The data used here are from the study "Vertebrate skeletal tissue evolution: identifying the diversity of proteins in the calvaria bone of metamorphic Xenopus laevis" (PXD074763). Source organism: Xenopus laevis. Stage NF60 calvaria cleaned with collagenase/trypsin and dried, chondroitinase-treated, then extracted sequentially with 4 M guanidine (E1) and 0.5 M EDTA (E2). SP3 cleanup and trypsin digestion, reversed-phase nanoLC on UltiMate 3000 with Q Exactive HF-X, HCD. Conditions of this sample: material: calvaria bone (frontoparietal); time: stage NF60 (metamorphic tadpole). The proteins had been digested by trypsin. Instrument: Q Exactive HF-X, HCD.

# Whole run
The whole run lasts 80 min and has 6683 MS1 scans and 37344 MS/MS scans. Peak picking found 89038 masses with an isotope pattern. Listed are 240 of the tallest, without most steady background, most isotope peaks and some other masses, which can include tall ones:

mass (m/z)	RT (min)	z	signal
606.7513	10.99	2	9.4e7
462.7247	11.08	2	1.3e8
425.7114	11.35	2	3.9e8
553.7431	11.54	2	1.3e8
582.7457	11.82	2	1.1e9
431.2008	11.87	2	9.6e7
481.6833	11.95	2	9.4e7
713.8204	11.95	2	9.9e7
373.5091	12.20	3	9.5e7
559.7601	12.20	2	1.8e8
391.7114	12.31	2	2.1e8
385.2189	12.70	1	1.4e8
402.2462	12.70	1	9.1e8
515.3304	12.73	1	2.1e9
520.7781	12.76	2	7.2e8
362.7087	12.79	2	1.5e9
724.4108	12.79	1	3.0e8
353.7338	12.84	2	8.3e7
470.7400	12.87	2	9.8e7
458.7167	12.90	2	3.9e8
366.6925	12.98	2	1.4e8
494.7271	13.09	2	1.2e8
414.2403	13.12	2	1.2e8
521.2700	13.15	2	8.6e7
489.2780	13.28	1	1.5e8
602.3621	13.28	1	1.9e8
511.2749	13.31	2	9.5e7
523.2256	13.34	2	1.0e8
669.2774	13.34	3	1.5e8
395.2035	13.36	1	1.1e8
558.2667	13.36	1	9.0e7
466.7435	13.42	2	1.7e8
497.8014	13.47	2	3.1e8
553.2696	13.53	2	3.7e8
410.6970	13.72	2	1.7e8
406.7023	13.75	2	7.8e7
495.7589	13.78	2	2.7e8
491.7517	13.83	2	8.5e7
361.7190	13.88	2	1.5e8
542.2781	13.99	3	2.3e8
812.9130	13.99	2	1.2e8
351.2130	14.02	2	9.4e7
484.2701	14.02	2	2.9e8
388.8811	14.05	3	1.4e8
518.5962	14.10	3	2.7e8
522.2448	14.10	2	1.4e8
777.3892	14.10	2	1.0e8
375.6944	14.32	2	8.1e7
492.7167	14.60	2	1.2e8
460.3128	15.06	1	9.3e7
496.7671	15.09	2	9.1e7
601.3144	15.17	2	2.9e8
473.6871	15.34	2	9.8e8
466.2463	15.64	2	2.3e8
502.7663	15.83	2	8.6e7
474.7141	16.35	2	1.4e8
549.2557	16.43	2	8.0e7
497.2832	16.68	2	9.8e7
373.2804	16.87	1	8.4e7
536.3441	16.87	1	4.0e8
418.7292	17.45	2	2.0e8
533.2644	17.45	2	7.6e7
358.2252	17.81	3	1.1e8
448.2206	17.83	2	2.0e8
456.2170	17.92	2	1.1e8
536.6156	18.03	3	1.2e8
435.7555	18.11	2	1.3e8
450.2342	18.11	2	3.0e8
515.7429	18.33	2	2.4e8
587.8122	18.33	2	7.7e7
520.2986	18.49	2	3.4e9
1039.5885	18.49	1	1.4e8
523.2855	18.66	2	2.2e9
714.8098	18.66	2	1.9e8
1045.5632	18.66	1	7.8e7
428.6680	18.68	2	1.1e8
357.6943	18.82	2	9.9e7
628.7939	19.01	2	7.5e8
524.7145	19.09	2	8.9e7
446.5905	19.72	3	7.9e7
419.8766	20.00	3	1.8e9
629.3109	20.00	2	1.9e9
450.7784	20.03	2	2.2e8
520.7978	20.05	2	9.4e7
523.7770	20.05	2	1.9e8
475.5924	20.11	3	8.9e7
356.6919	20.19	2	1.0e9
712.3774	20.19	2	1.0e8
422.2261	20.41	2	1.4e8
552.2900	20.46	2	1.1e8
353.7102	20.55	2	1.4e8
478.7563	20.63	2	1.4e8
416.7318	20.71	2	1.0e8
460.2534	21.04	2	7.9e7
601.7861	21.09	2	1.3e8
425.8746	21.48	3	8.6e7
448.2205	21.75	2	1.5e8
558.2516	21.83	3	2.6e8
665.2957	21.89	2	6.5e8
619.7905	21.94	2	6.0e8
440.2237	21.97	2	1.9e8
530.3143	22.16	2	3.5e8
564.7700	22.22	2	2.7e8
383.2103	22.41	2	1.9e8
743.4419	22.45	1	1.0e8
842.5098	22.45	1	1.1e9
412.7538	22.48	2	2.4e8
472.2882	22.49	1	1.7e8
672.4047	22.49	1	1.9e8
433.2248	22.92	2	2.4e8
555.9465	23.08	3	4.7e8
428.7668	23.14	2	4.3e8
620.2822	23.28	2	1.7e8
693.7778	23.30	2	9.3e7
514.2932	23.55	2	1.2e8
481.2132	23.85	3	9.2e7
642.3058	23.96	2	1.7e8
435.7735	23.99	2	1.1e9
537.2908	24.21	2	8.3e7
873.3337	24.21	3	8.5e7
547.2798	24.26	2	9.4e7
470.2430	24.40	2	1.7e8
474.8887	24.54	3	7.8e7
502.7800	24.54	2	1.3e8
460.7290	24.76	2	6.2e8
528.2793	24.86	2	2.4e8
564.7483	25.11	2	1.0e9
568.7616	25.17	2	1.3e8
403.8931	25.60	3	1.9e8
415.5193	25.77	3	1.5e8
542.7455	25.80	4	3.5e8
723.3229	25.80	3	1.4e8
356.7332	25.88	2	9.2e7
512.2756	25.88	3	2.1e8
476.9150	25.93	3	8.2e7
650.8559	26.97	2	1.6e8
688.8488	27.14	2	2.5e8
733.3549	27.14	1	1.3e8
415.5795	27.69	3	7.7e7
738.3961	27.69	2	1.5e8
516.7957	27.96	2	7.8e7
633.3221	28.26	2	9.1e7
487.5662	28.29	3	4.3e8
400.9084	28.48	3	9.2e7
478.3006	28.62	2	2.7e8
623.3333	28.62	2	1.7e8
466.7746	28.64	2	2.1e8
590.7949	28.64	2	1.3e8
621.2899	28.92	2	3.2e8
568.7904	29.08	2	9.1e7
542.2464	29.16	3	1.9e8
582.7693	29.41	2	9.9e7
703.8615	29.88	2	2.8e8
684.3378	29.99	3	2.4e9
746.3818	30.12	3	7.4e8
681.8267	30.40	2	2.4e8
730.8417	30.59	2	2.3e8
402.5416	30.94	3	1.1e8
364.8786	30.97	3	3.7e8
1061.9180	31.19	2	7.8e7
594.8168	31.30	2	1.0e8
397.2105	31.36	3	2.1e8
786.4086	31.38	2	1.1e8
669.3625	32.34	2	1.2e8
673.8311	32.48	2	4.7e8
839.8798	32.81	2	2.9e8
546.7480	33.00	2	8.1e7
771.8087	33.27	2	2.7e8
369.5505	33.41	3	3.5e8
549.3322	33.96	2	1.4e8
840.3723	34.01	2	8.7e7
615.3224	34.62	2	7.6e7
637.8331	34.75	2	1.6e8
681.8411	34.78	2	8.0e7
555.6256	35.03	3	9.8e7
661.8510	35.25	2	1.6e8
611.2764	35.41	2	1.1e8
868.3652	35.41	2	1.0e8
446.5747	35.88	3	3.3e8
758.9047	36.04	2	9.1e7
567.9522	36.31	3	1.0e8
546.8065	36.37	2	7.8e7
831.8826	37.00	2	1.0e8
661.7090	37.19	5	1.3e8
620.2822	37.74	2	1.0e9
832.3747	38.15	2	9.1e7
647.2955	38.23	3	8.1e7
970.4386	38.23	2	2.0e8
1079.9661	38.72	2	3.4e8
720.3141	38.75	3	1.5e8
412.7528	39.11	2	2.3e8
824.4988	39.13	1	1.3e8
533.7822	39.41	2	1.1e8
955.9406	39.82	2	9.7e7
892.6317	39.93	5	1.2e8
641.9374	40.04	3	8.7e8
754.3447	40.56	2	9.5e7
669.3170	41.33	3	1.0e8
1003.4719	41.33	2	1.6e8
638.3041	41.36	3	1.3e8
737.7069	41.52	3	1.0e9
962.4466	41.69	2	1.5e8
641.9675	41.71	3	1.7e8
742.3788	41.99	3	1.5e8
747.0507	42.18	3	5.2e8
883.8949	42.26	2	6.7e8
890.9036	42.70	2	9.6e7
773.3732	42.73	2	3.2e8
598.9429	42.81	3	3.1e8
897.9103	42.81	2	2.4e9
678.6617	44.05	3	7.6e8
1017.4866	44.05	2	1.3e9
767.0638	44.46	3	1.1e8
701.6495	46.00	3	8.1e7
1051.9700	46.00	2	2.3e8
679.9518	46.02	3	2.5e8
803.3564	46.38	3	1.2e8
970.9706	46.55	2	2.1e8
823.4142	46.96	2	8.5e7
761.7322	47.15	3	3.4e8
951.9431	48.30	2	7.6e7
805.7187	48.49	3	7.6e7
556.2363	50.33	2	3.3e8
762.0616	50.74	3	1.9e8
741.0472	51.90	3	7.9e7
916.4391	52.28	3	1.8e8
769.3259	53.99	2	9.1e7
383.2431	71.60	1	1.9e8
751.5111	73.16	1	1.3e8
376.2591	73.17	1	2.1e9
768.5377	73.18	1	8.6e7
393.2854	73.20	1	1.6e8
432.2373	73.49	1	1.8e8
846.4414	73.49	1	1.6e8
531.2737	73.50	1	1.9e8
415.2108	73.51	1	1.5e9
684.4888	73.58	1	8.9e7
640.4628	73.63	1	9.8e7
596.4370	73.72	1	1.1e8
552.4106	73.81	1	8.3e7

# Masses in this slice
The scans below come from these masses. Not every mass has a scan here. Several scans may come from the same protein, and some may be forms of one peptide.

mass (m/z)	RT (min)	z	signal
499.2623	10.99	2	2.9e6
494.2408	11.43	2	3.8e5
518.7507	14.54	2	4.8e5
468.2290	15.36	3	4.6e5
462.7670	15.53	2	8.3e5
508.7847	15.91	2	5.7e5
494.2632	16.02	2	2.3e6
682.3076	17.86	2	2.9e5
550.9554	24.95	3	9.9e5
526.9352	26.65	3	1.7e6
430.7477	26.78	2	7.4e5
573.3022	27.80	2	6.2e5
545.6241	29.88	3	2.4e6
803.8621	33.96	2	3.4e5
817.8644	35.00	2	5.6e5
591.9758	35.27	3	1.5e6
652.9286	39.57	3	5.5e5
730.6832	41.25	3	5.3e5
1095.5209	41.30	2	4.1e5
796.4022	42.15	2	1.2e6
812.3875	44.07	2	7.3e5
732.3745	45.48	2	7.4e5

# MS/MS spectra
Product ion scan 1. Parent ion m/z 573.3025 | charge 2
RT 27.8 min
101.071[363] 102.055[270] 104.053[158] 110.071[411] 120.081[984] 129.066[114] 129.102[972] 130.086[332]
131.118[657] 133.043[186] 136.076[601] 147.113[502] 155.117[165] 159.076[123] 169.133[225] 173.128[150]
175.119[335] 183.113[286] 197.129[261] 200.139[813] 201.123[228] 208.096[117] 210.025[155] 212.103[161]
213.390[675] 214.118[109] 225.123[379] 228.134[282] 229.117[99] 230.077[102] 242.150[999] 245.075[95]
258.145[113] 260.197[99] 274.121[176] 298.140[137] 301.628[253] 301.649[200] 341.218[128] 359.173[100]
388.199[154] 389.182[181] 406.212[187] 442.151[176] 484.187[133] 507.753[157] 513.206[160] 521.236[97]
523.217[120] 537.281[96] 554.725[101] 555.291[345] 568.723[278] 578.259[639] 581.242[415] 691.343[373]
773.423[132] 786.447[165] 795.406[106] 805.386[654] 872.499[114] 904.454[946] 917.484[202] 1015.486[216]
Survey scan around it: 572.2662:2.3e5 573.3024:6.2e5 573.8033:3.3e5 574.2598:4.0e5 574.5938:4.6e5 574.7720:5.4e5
Peak annotations:
147.11	y(1) +K
406.21	y(3) +QM
521.24	y(4) +D
578.26	y(5) +G
691.34	y(6) +I
805.39	y(7) +N
904.45	y(8) +V
242.15	b(2) +IQ
341.22	b(3) +V
129.10	y(1)-H2O
130.09	y(1)-NH3
388.20	y(3)-H2O
389.18	y(3)-NH3
1015.49	y(9)-NH3
507.75	y(9)-H2O(2+)
225.12	b(2)-NH3
101.07	imm Q
104.05	imm M
Assignment: IQVNIGDQMK
ID confidence: firm

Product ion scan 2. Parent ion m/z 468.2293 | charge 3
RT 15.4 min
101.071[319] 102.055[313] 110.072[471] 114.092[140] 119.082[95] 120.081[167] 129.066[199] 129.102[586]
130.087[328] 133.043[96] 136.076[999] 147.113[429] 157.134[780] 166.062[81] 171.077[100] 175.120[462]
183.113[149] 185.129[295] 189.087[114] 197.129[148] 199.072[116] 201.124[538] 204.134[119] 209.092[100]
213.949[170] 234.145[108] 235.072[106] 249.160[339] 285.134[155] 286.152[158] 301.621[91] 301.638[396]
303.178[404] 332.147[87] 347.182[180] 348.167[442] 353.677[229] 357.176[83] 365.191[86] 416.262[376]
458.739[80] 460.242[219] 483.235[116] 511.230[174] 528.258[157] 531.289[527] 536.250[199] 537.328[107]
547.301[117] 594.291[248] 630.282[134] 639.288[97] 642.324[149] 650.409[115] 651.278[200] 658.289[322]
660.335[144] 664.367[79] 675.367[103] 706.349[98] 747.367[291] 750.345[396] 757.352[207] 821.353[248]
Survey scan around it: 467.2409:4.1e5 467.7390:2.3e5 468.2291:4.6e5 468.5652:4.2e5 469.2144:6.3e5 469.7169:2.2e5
Peak annotations:
175.12	y(1) +R
303.18	y(2) +Q
416.26	y(3) +I
531.29	y(4) +D
660.34	y(5) +E
747.37	y(6) +S
365.19	b(3) +QVH
528.26	b(4) +Y
286.15	y(2)-NH3
642.32	y(5)-H2O
347.18	b(3)-H2O
348.17	b(3)-NH3
511.23	b(4)-NH3
639.29	b(5)-NH3
101.07	a(1)
357.18	int. DIQ
102.06	imm E
110.07	imm H
136.08	imm Y
Assignment: QVHYQSEDIQR
ID confidence: firm

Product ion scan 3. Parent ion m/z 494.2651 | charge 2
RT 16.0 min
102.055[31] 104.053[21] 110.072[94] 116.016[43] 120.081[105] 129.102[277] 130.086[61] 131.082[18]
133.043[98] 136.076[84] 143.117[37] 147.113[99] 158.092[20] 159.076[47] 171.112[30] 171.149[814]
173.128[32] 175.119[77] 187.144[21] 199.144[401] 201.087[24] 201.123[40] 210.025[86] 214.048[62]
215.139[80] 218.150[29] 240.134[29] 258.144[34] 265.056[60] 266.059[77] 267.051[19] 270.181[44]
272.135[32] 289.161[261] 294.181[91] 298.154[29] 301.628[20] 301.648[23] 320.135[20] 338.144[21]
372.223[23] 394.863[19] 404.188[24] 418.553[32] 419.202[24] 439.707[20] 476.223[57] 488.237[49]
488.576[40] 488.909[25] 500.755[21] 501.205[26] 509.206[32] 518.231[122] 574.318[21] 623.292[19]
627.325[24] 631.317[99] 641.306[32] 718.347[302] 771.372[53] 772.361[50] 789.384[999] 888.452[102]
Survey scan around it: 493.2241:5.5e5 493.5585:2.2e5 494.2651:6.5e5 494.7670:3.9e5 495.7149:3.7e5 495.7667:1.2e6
Peak annotations:
175.12	y(1) +R
289.16	y(2) +N
404.19	y(3) +D
518.23	y(4) +N
631.32	y(5) +L
718.35	y(6) +S
789.38	y(7) +A
888.45	y(8) +V
199.14	b(2) +VV
270.18	b(3) +A
158.09	y(1)-NH3
272.14	y(2)-NH3
501.21	y(4)-NH3
771.37	y(7)-H2O
772.36	y(7)-NH3
171.15	a(2)
131.08	int. AS-CO
143.12	int. VA-CO
159.08	int. AS
171.11	int. VA
173.13	int. SL-CO
201.12	int. SL
240.13	int. VAS-H2O
258.14	int. VAS
Assignment: VVASLNDNR
ID confidence: firm

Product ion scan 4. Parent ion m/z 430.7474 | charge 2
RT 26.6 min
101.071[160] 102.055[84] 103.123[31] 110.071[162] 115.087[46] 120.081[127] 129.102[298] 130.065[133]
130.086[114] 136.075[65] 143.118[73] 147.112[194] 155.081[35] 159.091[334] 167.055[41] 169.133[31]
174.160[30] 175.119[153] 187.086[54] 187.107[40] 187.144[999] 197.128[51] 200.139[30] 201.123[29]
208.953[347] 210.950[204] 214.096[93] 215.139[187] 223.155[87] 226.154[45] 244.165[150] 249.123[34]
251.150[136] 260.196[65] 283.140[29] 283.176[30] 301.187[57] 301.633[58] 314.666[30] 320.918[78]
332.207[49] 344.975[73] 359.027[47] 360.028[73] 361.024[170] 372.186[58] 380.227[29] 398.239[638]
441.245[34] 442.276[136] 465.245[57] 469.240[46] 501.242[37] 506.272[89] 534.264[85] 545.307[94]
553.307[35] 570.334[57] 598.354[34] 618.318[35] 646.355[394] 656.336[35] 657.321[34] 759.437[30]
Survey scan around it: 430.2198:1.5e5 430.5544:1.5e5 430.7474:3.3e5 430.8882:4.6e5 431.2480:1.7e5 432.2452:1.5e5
Peak annotations:
147.11	y(1) +K
244.17	y(2) +P
301.19	y(3) +G
398.24	y(4) +P
545.31	y(5) +F
646.36	y(6) +T
759.44	y(7) +L
215.14	b(2) +TL
129.10	y(1)-H2O
130.09	y(1)-NH3
226.15	y(2)-H2O
283.18	y(3)-H2O
380.23	y(4)-H2O
197.13	b(2)-H2O
187.14	a(2)
155.08	int. PG
249.12	int. TF
120.08	imm F
Assignment: TLTFPGPK
ID confidence: firm

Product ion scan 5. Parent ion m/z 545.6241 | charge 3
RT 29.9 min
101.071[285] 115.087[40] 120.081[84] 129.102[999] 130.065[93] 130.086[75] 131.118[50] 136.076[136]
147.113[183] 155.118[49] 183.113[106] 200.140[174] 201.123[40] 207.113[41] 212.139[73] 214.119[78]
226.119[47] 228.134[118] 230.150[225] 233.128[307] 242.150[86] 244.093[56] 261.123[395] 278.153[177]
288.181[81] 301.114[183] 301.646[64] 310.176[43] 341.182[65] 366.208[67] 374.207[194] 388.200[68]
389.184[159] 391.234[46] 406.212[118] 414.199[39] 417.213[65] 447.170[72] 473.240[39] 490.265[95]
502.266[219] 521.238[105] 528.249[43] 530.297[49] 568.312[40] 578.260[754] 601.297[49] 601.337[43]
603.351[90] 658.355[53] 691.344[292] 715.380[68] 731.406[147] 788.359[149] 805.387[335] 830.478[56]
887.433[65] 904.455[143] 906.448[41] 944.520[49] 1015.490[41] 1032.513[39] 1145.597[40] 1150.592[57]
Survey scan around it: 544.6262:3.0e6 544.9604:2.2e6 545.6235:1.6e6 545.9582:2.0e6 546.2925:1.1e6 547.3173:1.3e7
Relative to scan 1, this peptide measures about 489.26 Da heavier. Shared peaks include that scan's y(1), y(3), y(4), y(5), y(6), y(7) and y(8). Moved by the same mass: scan 1's b(2) to 731.41 (b(6) here), b(3) to 830.48 (b(7) here).
Peak annotations:
147.11	y(1) +K
278.15	y(2) +M
406.21	y(3) +Q
521.24	y(4) +D
261.12	y(4)(2+)
578.26	y(5) +G
691.34	y(6) +I
805.39	y(7) +N
904.46	y(8) +V
1032.51	y(9) +Q
1145.60	y(10) +I
230.15	b(2) +TK
490.27	b(4) +PY
603.35	b(5) +I
731.41	b(6) +Q
366.21	b(6)(2+)
830.48	b(7) +V
944.52	b(8) +N
129.10	y(1)-H2O
130.09	y(1)-NH3
388.20	y(3)-H2O
389.18	y(3)-NH3
788.36	y(7)-NH3
887.43	y(8)-NH3
1015.49	y(9)-NH3
212.14	b(2)-H2O
310.18	b(3)-NH3
473.24	b(4)-NH3
200.14	int. QV-CO
214.12	int. VN
228.13	int. QV
242.15	int. IQ
244.09	int. DQ
301.11	int. GDQ
374.21	int. PYI
414.20	int. IGDQ
502.27	int. PYIQ
601.34	int. PYIQV
715.38	int. PYIQVN
101.07	imm Q
136.08	imm Y
Assignment: TKPYIQVNIGDQMK
ID confidence: firm

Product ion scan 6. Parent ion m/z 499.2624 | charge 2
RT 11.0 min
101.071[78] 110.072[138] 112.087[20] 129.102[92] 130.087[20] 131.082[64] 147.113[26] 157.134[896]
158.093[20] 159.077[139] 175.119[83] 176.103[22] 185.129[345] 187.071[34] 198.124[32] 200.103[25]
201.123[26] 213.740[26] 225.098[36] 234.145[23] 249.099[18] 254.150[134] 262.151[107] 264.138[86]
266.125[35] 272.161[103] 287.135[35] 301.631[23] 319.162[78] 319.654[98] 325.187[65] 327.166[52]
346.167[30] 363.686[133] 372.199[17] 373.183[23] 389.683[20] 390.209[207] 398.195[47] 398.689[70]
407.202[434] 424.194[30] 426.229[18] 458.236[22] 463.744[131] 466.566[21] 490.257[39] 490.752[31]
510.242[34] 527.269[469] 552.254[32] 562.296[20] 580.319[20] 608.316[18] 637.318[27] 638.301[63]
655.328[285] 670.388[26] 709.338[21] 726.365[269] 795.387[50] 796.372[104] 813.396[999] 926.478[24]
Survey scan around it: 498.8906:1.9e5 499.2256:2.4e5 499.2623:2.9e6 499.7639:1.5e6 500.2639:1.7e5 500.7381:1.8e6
Peak annotations:
175.12	y(1) +R
262.15	y(2) +S
390.21	y(3) +Q
527.27	y(4) +H
264.14	y(4)(2+)
655.33	y(5) +Q
726.37	y(6) +A
363.69	y(6)(2+)
813.40	y(7) +S
407.20	y(7)(2+)
926.48	y(8) +L
463.74	y(8)(2+)
185.13	b(2) +AL
272.16	b(3) +S
608.32	b(6) +AQH
158.09	y(1)-NH3
372.20	y(3)-H2O
373.18	y(3)-NH3
510.24	y(4)-NH3
637.32	y(5)-H2O
638.30	y(5)-NH3
319.16	y(5)-H2O(2+)
319.65	y(5)-NH3(2+)
709.34	y(6)-NH3
795.39	y(7)-H2O
796.37	y(7)-NH3
398.20	y(7)-H2O(2+)
398.69	y(7)-NH3(2+)
254.15	b(3)-H2O
325.19	b(4)-H2O
157.13	a(2)
580.32	a(6)
490.26	p-H2O(2+)
490.75	p-NH3(2+)
131.08	int. SA-CO
159.08	int. SA
200.10	int. AQ
201.12	int. LS
266.13	int. QH
287.14	int. SAQ
424.19	int. SAQH
101.07	imm Q
110.07	imm H
112.09	imm R-NH3
Assignment: ALSAQHQSR
ID confidence: firm

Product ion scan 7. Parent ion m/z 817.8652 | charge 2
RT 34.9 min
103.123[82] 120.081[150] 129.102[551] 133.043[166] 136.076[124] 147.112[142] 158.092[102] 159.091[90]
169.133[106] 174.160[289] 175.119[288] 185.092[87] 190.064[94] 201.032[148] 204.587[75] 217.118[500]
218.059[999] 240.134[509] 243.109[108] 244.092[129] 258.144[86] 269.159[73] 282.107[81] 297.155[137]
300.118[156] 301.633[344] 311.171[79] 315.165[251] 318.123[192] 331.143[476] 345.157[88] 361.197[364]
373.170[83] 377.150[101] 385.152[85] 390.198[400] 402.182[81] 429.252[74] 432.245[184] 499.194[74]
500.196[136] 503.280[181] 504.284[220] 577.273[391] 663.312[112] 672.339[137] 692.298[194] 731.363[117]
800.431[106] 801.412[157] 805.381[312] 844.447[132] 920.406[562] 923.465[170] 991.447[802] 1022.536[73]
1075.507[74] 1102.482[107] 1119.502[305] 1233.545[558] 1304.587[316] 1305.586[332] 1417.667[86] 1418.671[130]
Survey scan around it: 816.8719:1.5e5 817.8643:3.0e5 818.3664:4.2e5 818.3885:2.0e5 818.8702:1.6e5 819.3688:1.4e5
Peak annotations:
175.12	y(1) +R
361.20	y(2) +W
577.27	y(4) +SE
692.30	y(5) +D
805.38	y(6) +L
920.41	y(7) +D
991.45	y(8) +A
1119.50	y(9) +Q
1233.55	y(10) +N
1304.59	y(11) +A
1417.67	y(12) +L
218.06	b(2) +GC[Carbamidomethyl]
331.14	b(3) +L
402.18	b(4) +A
158.09	y(1)-NH3
1102.48	y(9)-NH3
499.19	b(5)-NH3
190.06	a(2)
243.11	int. NQ
345.16	int. C[Carbamidomethyl]LA
133.04	imm C(cam)
159.09	imm W
1305.59	y(11) iso1
1418.67	y(12) iso1
Assignment: GC[Carbamidomethyl]LANQADLDSEWR
ID confidence: firm

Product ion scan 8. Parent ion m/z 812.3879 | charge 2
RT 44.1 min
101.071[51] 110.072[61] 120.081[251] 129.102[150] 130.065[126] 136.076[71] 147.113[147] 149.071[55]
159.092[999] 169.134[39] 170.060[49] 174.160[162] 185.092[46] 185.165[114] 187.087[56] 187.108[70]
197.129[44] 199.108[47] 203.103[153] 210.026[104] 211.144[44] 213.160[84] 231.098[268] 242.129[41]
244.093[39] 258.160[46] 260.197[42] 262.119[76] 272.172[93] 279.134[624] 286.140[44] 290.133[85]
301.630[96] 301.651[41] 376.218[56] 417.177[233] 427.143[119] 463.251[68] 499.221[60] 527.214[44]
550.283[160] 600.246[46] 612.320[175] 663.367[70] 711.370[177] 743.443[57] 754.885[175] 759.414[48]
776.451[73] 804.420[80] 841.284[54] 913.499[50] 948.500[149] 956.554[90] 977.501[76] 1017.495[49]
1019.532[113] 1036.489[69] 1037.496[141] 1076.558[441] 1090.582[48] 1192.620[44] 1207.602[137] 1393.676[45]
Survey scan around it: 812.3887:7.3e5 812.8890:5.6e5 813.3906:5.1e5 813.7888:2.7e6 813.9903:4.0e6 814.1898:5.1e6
Peak annotations:
147.11	y(1) +K
376.22	y(3) +TQ
463.25	y(4) +S
550.28	y(5) +S
663.37	y(6) +L
776.45	y(7) +L
948.50	y(9) +GD
1019.53	y(10) +A
1076.56	y(11) +G
1207.60	y(12) +M
1393.68	y(13) +W
231.10	b(2) +TE
417.18	b(3) +W
129.10	y(1)-H2O
203.10	a(2)
244.09	int. AGD
286.14	int. GDL
101.07	imm Q
159.09	imm W
Assignment: TEWMGAGDLLSSTQK
ID confidence: firm

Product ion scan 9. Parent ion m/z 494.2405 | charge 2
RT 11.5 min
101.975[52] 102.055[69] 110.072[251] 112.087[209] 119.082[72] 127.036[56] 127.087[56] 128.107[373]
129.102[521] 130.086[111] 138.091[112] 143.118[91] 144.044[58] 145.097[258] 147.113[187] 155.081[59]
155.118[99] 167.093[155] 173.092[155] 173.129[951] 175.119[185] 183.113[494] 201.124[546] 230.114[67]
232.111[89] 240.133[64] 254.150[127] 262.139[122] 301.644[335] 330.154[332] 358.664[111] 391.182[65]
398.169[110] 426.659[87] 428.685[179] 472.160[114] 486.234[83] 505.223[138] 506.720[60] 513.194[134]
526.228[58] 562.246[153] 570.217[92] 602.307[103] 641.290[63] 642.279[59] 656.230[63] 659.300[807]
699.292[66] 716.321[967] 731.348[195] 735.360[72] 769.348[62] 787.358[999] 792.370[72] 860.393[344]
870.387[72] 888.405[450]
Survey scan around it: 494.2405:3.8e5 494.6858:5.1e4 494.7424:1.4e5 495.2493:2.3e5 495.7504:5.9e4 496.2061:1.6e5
Peak annotations:
147.11	y(1) +K
262.14	y(2) +D
391.18	y(3) +E
505.22	y(4) +N
562.25	y(5) +G
659.30	y(6) +P
330.15	y(6)(2+)
716.32	y(7) +G
358.66	y(7)(2+)
787.36	y(8) +A
888.41	y(9) +T
201.12	b(2) +VT
129.10	y(1)-H2O
130.09	y(1)-NH3
641.29	y(6)-H2O
642.28	y(6)-NH3
699.29	y(7)-NH3
769.35	y(8)-H2O
870.39	y(9)-H2O
183.11	b(2)-H2O
254.15	b(3)-H2O
173.13	a(2)
127.09	int. GP-CO
145.10	int. TA-CO
155.08	int. GP
173.09	int. TA
230.11	int. TAG
398.17	int. PGNE
513.19	int. PGNED
102.06	imm E
Assignment: VTAGPGNEDK
ID confidence: firm

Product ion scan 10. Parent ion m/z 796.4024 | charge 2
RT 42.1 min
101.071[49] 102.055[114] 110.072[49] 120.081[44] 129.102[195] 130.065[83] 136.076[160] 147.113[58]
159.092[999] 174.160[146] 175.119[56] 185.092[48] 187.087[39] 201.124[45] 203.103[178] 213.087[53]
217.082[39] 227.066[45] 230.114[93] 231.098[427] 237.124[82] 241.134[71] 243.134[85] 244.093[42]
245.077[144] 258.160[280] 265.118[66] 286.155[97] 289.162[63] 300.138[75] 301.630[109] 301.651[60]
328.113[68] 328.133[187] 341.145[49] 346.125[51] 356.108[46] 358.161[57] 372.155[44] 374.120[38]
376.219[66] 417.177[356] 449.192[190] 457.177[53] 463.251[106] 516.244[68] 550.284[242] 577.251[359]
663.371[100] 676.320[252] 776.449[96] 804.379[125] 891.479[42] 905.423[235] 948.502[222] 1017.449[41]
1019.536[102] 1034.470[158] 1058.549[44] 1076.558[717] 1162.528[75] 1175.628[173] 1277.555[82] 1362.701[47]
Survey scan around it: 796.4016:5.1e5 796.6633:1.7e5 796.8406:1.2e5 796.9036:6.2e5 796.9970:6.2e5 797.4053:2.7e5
Peak annotations:
147.11	y(1) +K
376.22	y(3) +TQ
463.25	y(4) +S
550.28	y(5) +S
663.37	y(6) +L
776.45	y(7) +L
891.48	y(8) +D
948.50	y(9) +G
1019.54	y(10) +A
1076.56	y(11) +G
1175.63	y(12) +V
231.10	b(2) +TE
417.18	b(3) +W
516.24	b(4) +V
129.10	y(1)-H2O
1058.55	y(11)-H2O
213.09	b(2)-H2O
203.10	a(2)
201.12	int. LS
230.11	int. TQ
244.09	int. AGD
258.16	int. WV-CO
286.16	int. WV
101.07	imm Q
102.06	imm E
159.09	imm W
Assignment: TEWVGAGDLLSSTQK
ID confidence: firm

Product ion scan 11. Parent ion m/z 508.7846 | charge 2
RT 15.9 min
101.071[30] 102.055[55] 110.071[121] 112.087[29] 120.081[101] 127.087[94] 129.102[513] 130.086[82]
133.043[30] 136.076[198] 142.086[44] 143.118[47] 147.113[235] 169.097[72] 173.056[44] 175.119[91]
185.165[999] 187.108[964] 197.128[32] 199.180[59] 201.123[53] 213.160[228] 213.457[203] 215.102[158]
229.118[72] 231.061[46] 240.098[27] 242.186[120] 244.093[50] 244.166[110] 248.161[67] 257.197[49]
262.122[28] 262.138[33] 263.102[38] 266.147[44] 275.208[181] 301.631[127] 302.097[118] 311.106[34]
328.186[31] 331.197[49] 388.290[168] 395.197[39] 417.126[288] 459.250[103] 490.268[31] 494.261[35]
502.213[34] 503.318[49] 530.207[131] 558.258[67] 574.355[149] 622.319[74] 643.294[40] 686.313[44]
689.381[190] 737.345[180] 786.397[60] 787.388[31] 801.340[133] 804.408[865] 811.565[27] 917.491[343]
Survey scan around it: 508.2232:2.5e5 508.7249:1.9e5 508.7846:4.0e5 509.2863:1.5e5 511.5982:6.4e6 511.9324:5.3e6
Peak annotations:
147.11	y(1) +K
275.21	y(2) +K
388.29	y(3) +L
503.32	y(4) +D
574.36	y(5) +A
689.38	y(6) +D
804.41	y(7) +D
917.49	y(8) +L
459.25	y(8)(2+)
213.16	b(2) +VL
328.19	b(3) +D
129.10	y(1)-H2O
130.09	y(1)-NH3
257.20	y(2)-H2O
786.40	y(7)-H2O
787.39	y(7)-NH3
185.17	a(2)
201.12	int. LD-CO
229.12	int. LD
231.06	int. DD
242.19	int. LK
302.10	int. DDA
417.13	int. DDAD
Assignment: VLDDADLKK
ID confidence: firm
Probably mixed in: DVDGAYM[Oxidation]TK/2 at m/z 508.22, with b(2) 215.10, y(2) 248.16, y(3) 395.20, y(4) 558.26, y(6) 686.31, y(7) 801.34

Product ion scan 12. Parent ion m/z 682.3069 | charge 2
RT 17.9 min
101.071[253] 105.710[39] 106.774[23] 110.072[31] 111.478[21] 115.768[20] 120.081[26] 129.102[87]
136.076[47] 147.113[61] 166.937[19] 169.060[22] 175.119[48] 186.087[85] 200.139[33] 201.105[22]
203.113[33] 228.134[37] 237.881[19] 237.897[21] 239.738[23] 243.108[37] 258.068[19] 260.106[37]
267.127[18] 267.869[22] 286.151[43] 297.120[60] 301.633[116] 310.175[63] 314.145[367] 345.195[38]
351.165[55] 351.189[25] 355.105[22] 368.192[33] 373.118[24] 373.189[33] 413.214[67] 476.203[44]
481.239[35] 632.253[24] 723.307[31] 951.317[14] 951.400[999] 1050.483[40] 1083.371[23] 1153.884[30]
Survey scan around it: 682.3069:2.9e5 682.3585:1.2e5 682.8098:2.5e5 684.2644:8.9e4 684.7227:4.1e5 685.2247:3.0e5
Peak annotations:
175.12	y(1) +R
723.31	y(6)
951.40	y(8) +PM
476.20	y(8)(2+)
186.09	b(2) +AN
314.15	b(3) +Q
413.21	b(4) +V
169.06	b(2)-NH3
297.12	b(3)-NH3
286.15	a(3)
200.14	int. QV-CO
228.13	int. QV
243.11	int. NQ
101.07	imm Q
Assignment: ANQVPMSTEC[Carbamidomethyl]AR
ID confidence: good

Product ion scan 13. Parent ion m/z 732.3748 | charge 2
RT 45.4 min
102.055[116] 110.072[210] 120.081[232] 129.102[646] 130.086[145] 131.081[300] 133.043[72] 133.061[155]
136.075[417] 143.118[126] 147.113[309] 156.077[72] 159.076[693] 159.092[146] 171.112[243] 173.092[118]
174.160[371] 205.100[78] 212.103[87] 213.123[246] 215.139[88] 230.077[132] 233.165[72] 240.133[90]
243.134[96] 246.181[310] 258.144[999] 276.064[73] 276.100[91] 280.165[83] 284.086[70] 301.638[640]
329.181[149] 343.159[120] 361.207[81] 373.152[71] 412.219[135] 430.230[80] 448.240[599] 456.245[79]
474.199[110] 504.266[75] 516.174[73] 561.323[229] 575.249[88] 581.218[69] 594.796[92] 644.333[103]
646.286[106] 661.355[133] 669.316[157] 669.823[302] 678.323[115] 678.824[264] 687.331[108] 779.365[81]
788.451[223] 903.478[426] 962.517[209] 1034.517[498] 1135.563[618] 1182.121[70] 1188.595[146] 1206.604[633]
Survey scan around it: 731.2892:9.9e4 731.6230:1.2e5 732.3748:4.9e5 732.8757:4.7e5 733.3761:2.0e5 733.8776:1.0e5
Peak annotations:
147.11	y(1) +K
246.18	y(2) +V
361.21	y(3) +D
448.24	y(4) +S
561.32	y(5) +I
788.45	y(7) +NL
903.48	y(8) +D
1034.52	y(9) +M
1135.56	y(10) +T
1206.60	y(11) +A
159.08	b(2) +SA
258.14	b(3) +V
329.18	b(4) +A
430.23	b(5) +T
129.10	y(1)-H2O
130.09	y(1)-NH3
1188.60	y(11)-H2O
594.80	y(11)-H2O(2+)
644.33	y(12)-H2O(2+)
240.13	b(3)-H2O
412.22	b(5)-H2O
131.08	a(2)
143.12	int. AV-CO
171.11	int. AV
173.09	int. AT
230.08	int. DN
343.16	int. DNL
456.25	int. DNLI
474.20	int. MDNL
Assignment: SAVATMDNLISDVK
ID confidence: firm

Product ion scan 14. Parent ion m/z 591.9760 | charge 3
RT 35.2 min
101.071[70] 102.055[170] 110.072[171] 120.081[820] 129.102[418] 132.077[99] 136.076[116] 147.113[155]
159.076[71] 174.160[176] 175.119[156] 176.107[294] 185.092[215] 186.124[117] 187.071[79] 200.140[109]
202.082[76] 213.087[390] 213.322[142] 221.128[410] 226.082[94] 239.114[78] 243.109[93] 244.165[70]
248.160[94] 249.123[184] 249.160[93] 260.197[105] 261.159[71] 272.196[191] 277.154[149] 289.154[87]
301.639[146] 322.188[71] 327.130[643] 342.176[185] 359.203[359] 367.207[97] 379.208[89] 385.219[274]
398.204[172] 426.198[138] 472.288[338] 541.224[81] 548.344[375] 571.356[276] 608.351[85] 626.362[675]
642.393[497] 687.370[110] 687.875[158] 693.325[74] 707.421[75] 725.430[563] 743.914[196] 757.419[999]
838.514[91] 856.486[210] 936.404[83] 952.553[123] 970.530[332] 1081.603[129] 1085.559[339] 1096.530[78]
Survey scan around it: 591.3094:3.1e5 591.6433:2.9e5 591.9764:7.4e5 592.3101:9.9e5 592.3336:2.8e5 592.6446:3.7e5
Peak annotations:
147.11	y(1) +K
248.16	y(2) +T
385.22	y(3) +H
626.36	y(6) +GAI
725.43	y(7) +V
838.51	y(8) +I
952.55	y(9) +N
1081.60	y(10) +E
249.12	b(2) +FT
693.33	b(7)
936.40	b(9) +EN
129.10	y(1)-H2O
367.21	y(3)-H2O
608.35	y(6)-H2O
707.42	y(7)-H2O
221.13	a(2)
322.19	int. AIH
379.21	int. GAIH
102.06	imm E
110.07	imm H
120.08	imm F
Assignment: FTGSSNVENIVGAIHTK
ID confidence: firm

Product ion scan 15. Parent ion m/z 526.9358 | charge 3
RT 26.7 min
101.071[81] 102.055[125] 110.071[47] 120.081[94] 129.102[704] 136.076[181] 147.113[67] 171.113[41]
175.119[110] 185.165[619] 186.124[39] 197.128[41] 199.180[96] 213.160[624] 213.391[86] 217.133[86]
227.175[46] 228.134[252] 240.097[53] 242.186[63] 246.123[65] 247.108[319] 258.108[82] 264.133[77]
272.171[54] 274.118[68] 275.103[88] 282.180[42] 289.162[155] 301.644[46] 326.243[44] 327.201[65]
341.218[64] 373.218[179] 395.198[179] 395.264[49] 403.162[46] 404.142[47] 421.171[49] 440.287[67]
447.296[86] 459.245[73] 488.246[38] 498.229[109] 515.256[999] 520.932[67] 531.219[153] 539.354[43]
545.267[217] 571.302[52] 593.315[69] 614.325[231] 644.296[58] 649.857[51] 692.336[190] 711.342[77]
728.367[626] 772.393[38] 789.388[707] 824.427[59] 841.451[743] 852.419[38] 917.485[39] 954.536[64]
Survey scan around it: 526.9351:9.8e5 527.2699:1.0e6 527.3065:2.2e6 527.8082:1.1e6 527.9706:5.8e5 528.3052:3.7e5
Peak annotations:
175.12	y(1) +R
272.17	y(2) +P
373.22	y(3) +T
488.25	y(4) +D
545.27	y(5) +G
692.34	y(6) +F
789.39	y(7) +P
395.20	y(7)(2+)
917.49	y(8) +K
459.25	y(8)(2+)
421.17	b(3) +QYE
571.30	y(10)-NH3(2+)
274.12	b(2)-H2O
275.10	b(2)-NH3
403.16	b(3)-H2O
404.14	b(3)-NH3
531.22	b(4)-H2O
644.30	b(5)-H2O
772.39	b(6)-H2O
101.07	a(1)
264.13	a(2)
520.93	p-H2O(3+)
102.06	imm E
120.08	imm F
136.08	imm Y
Assignment: QYEQLKPFGDTPR
ID confidence: firm
Probably mixed in: VLLNVPENR/2 at m/z 527.31, with b(2) 213.16, y(2) 289.16, b(3) 326.24, b(4) 440.29, y(4) 515.26, b(5) 539.35, y(5) 614.33, y(6) 728.37, y(7) 841.45, y(8) 954.54

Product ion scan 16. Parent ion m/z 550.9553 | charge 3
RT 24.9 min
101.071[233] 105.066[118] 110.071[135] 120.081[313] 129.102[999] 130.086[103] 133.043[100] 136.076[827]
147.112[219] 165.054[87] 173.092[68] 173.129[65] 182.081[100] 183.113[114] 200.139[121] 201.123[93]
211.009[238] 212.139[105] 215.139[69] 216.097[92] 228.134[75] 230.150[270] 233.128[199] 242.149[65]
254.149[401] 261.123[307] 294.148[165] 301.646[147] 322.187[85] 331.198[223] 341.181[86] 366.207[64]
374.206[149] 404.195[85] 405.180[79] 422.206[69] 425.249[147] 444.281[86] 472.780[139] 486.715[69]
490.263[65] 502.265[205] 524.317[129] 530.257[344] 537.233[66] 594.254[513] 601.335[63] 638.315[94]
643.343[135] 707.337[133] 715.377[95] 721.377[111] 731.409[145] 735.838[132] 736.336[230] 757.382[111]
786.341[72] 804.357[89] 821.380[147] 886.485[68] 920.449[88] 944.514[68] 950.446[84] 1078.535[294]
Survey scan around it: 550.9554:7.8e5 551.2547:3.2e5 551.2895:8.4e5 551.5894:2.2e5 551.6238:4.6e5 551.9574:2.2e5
Compared with scan 5, the neutral mass is about 15.99 Da heavier. Shared peaks include scan 5's b(2), b(4), b(6), b(6)(2+), b(8) and y(1). Shifted by that mass: that scan's y(2) to 294.15, y(3) to 422.21, y(4) to 537.23, y(5) to 594.25, y(6) to 707.34.
Peak annotations:
147.11	y(1) +K
294.15	y(2) +M[Oxidation]
422.21	y(3) +Q
537.23	y(4) +D
594.25	y(5) +G
707.34	y(6) +I
821.38	y(7) +N
920.45	y(8) +V
230.15	b(2) +TK
490.26	b(4) +PY
731.41	b(6) +IQ
366.21	b(6)(2+)
944.51	b(8) +VN
129.10	y(1)-H2O
130.09	y(1)-NH3
404.20	y(3)-H2O
405.18	y(3)-NH3
530.26	y(5)-CH4SO
643.34	y(6)-CH4SO
757.38	y(7)-CH4SO
804.36	y(7)-NH3
212.14	b(2)-H2O
374.21	int. PYI
502.27	int. PYIQ
601.34	int. PYIQV
715.38	int. PYIQVN
101.07	imm Q
136.08	imm Y
Assignment: TKPYIQVNIGDQM[Oxidation]K
ID confidence: firm

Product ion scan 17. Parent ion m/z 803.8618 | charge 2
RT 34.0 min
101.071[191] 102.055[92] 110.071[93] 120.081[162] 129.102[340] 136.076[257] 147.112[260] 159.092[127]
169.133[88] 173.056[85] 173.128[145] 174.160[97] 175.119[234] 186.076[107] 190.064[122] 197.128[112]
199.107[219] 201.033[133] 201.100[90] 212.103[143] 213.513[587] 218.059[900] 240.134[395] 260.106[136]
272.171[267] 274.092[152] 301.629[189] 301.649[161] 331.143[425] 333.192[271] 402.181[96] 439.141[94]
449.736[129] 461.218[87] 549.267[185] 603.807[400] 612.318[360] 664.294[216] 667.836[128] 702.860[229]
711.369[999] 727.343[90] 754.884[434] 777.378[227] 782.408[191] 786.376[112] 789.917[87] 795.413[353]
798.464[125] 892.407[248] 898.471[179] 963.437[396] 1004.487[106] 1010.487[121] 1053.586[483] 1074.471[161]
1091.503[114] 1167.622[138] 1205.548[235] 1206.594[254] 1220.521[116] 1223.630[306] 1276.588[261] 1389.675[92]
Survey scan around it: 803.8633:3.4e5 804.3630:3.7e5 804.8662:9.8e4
Peak annotations:
147.11	y(1) +K
333.19	y(2) +W
549.27	y(4) +SE
664.29	y(5) +D
777.38	y(6) +L
892.41	y(7) +D
963.44	y(8) +A
1091.50	y(9) +Q
1205.55	y(10) +N
1276.59	y(11) +A
1389.68	y(12) +L
218.06	b(2) +GC[Carbamidomethyl]
331.14	b(3) +L
402.18	b(4) +A
129.10	y(1)-H2O
1074.47	y(9)-NH3
190.06	a(2)
101.07	imm Q
102.06	imm E
159.09	imm W
Assignment: GC[Carbamidomethyl]LANQADLDSEWK
ID confidence: firm

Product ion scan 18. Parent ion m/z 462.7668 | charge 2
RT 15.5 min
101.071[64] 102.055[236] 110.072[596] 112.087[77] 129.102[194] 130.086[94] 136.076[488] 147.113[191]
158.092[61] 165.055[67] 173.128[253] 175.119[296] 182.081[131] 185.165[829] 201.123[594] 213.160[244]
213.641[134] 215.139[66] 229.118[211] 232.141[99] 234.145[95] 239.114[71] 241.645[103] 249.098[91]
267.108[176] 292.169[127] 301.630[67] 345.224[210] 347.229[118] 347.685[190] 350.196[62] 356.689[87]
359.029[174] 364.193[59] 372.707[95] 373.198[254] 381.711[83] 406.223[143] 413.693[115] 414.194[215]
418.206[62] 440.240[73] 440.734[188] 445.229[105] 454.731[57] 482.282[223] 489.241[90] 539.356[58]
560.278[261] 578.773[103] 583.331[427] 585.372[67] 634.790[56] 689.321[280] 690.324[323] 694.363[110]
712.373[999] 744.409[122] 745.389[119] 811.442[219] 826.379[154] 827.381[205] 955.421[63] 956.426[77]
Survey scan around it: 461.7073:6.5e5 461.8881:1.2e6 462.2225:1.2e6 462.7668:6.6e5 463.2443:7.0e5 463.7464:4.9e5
Peak annotations:
175.12	y(1) +R
232.14	y(2) +G
345.22	y(3) +L
482.28	y(4) +H
241.65	y(4)(2+)
583.33	y(5) +T
292.17	y(5)(2+)
712.37	y(6) +E
356.69	y(6)(2+)
811.44	y(7) +V
406.22	y(7)(2+)
213.16	b(2) +LV
158.09	y(1)-NH3
694.36	y(6)-H2O
347.69	y(6)-H2O(2+)
185.17	a(2)
201.12	int. VE-CO
229.12	int. VE
239.11	int. TH
102.06	imm E
110.07	imm H
112.09	imm R-NH3
Assignment: LVETHLGR
ID confidence: firm

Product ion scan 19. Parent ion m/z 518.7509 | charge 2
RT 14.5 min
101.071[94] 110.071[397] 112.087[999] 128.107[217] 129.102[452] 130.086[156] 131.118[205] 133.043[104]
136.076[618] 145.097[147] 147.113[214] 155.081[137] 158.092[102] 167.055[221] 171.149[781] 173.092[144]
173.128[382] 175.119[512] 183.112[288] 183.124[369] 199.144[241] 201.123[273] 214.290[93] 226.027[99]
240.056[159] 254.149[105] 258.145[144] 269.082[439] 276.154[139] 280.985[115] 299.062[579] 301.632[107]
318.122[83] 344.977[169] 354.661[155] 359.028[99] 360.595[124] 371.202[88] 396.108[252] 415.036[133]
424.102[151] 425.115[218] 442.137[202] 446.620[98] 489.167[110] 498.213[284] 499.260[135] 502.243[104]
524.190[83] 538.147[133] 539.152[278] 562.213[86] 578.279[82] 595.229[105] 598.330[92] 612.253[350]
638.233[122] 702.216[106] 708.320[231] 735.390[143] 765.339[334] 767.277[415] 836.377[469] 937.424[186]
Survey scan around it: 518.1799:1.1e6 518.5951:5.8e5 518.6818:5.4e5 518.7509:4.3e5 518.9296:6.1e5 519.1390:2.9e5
Peak annotations:
147.11	y(1) +K
708.32	y(6)
354.66	y(6)(2+)
765.34	y(7) +G
836.38	y(8) +A
937.42	y(9) +T
201.12	b(2) +VT
129.10	y(1)-H2O
130.09	y(1)-NH3
183.11	b(2)-H2O
254.15	b(3)-H2O
173.13	a(2)
562.21	int. PGYED
136.08	imm Y
Assignment: VTAGPGYEDK
ID confidence: good
Lower-ranked matches: VTAGPGYDEK (speculative)
The order of two neighbouring residues is in doubt.
Probably mixed in: VVEAYEQHVQSHK/3 at m/z 518.59, with b(2) 199.14, y(3) 371.20, y(4) 499.26, y(5) 598.33, y(6) 735.39

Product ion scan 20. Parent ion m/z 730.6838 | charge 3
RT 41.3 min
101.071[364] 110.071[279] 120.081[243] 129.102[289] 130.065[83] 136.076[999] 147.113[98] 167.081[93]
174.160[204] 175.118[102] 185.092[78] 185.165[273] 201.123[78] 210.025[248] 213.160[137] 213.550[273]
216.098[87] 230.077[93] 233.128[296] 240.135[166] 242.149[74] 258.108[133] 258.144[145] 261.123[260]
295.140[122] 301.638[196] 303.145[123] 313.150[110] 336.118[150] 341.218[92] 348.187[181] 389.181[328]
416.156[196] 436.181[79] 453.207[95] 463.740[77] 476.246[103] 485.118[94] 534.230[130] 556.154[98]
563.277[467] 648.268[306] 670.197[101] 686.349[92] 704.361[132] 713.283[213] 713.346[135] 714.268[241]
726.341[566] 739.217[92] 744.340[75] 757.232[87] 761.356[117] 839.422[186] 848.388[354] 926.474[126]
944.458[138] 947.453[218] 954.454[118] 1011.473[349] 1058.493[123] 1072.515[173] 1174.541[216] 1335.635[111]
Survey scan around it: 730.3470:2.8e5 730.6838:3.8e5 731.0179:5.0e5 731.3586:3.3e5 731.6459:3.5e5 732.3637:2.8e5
Peak annotations:
147.11	y(1) +K
348.19	y(3) +NS
476.25	y(4) +Q
563.28	y(5) +S
726.34	y(6) +Y
839.42	y(7) +L
954.45	y(8) +D
1011.47	y(9) +G
1174.54	y(10) +Y
213.16	b(2) +VL
341.22	b(3) +Q
704.36	b(6) +ESF
129.10	y(1)-H2O
686.35	b(6)-H2O
185.17	a(2)
295.14	int. PSQ-H2O
313.15	int. PSQ
336.12	int. YGD
436.18	int. SQYG
101.07	imm Q
120.08	imm F
136.08	imm Y
Assignment: VLQESFPSQYGDLYSQNSK
ID confidence: firm

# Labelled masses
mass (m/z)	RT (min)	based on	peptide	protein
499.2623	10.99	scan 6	ALSAQHQSR	hspa5
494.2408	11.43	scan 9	VTAGPGNEDK	Glypican-1 (A0A974CWA2)
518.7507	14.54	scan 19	VTAGPGYEDK	a variant or close relative of Glypican-1 (A0A974CWA2)
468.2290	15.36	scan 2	QVHYQSEDIQR	Amyloid beta precursor like protein 1 (A0A974HAR0)
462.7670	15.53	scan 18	LVETHLGR	Amyloid beta precursor like protein 1 (A0A974HAR0)
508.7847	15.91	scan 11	VLDDADLKK	a variant or close relative of hspa5
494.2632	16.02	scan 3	VVASLNDNR	Amyloid beta precursor like protein 1 (A0A974HAR0)
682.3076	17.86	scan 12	ANQVPMSTEC[Carbamidomethyl]AR	Glypican-1 (A0A974CWA2)
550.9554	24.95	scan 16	TKPYIQVNIGDQM[Oxidation]K	a variant or close relative of hspa5
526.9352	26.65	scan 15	QYEQLKPFGDTPR	Glypican-1 (A0A974CWA2)
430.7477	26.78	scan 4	TLTFPGPK	Amyloid beta precursor like protein 1 (A0A974HAR0)
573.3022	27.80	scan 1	IQVNIGDQMK	a variant or close relative of hspa5
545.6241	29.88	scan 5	TKPYIQVNIGDQMK	a variant or close relative of hspa5
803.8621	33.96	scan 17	GC[Carbamidomethyl]LANQADLDSEWK	a variant or close relative of Glypican-1 (A0A974CWA2)
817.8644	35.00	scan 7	GC[Carbamidomethyl]LANQADLDSEWR	Glypican-1 (A0A974CWA2)
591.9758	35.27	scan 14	FTGSSNVENIVGAIHTK	Glypican-1 (A0A974CWA2)
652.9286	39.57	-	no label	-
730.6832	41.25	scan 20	VLQESFPSQYGDLYSQNSK	Glypican-1 (A0A974CWA2)
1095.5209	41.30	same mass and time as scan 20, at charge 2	VLQESFPSQYGDLYSQNSK	Glypican-1 (A0A974CWA2)
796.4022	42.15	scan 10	TEWVGAGDLLSSTQK	Amyloid beta precursor like protein 1 (A0A974HAR0)
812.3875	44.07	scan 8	TEWMGAGDLLSSTQK	a variant or close relative of Amyloid beta precursor like protein 1 (A0A974HAR0)
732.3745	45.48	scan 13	SAVATMDNLISDVK	Glypican-1 (A0A974CWA2)

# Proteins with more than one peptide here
- Scans 1, 5, 6, 11 and 16: 4 peptides of Endoplasmic reticulum chaperone BiP (hspa5, Q91883) or of its close relatives.
- Scans 2, 3, 4, 8, 10 and 18: 6 peptides of Amyloid beta precursor like protein 1 (XELAEV_18038027mg, A0A974HAR0) or of its close relatives.
- Scans 7, 9, 12, 13, 14, 15, 17, 19 and 20: 9 peptides of Glypican-1 (XELAEV_18027873mg, A0A974CWA2) or of its close relatives.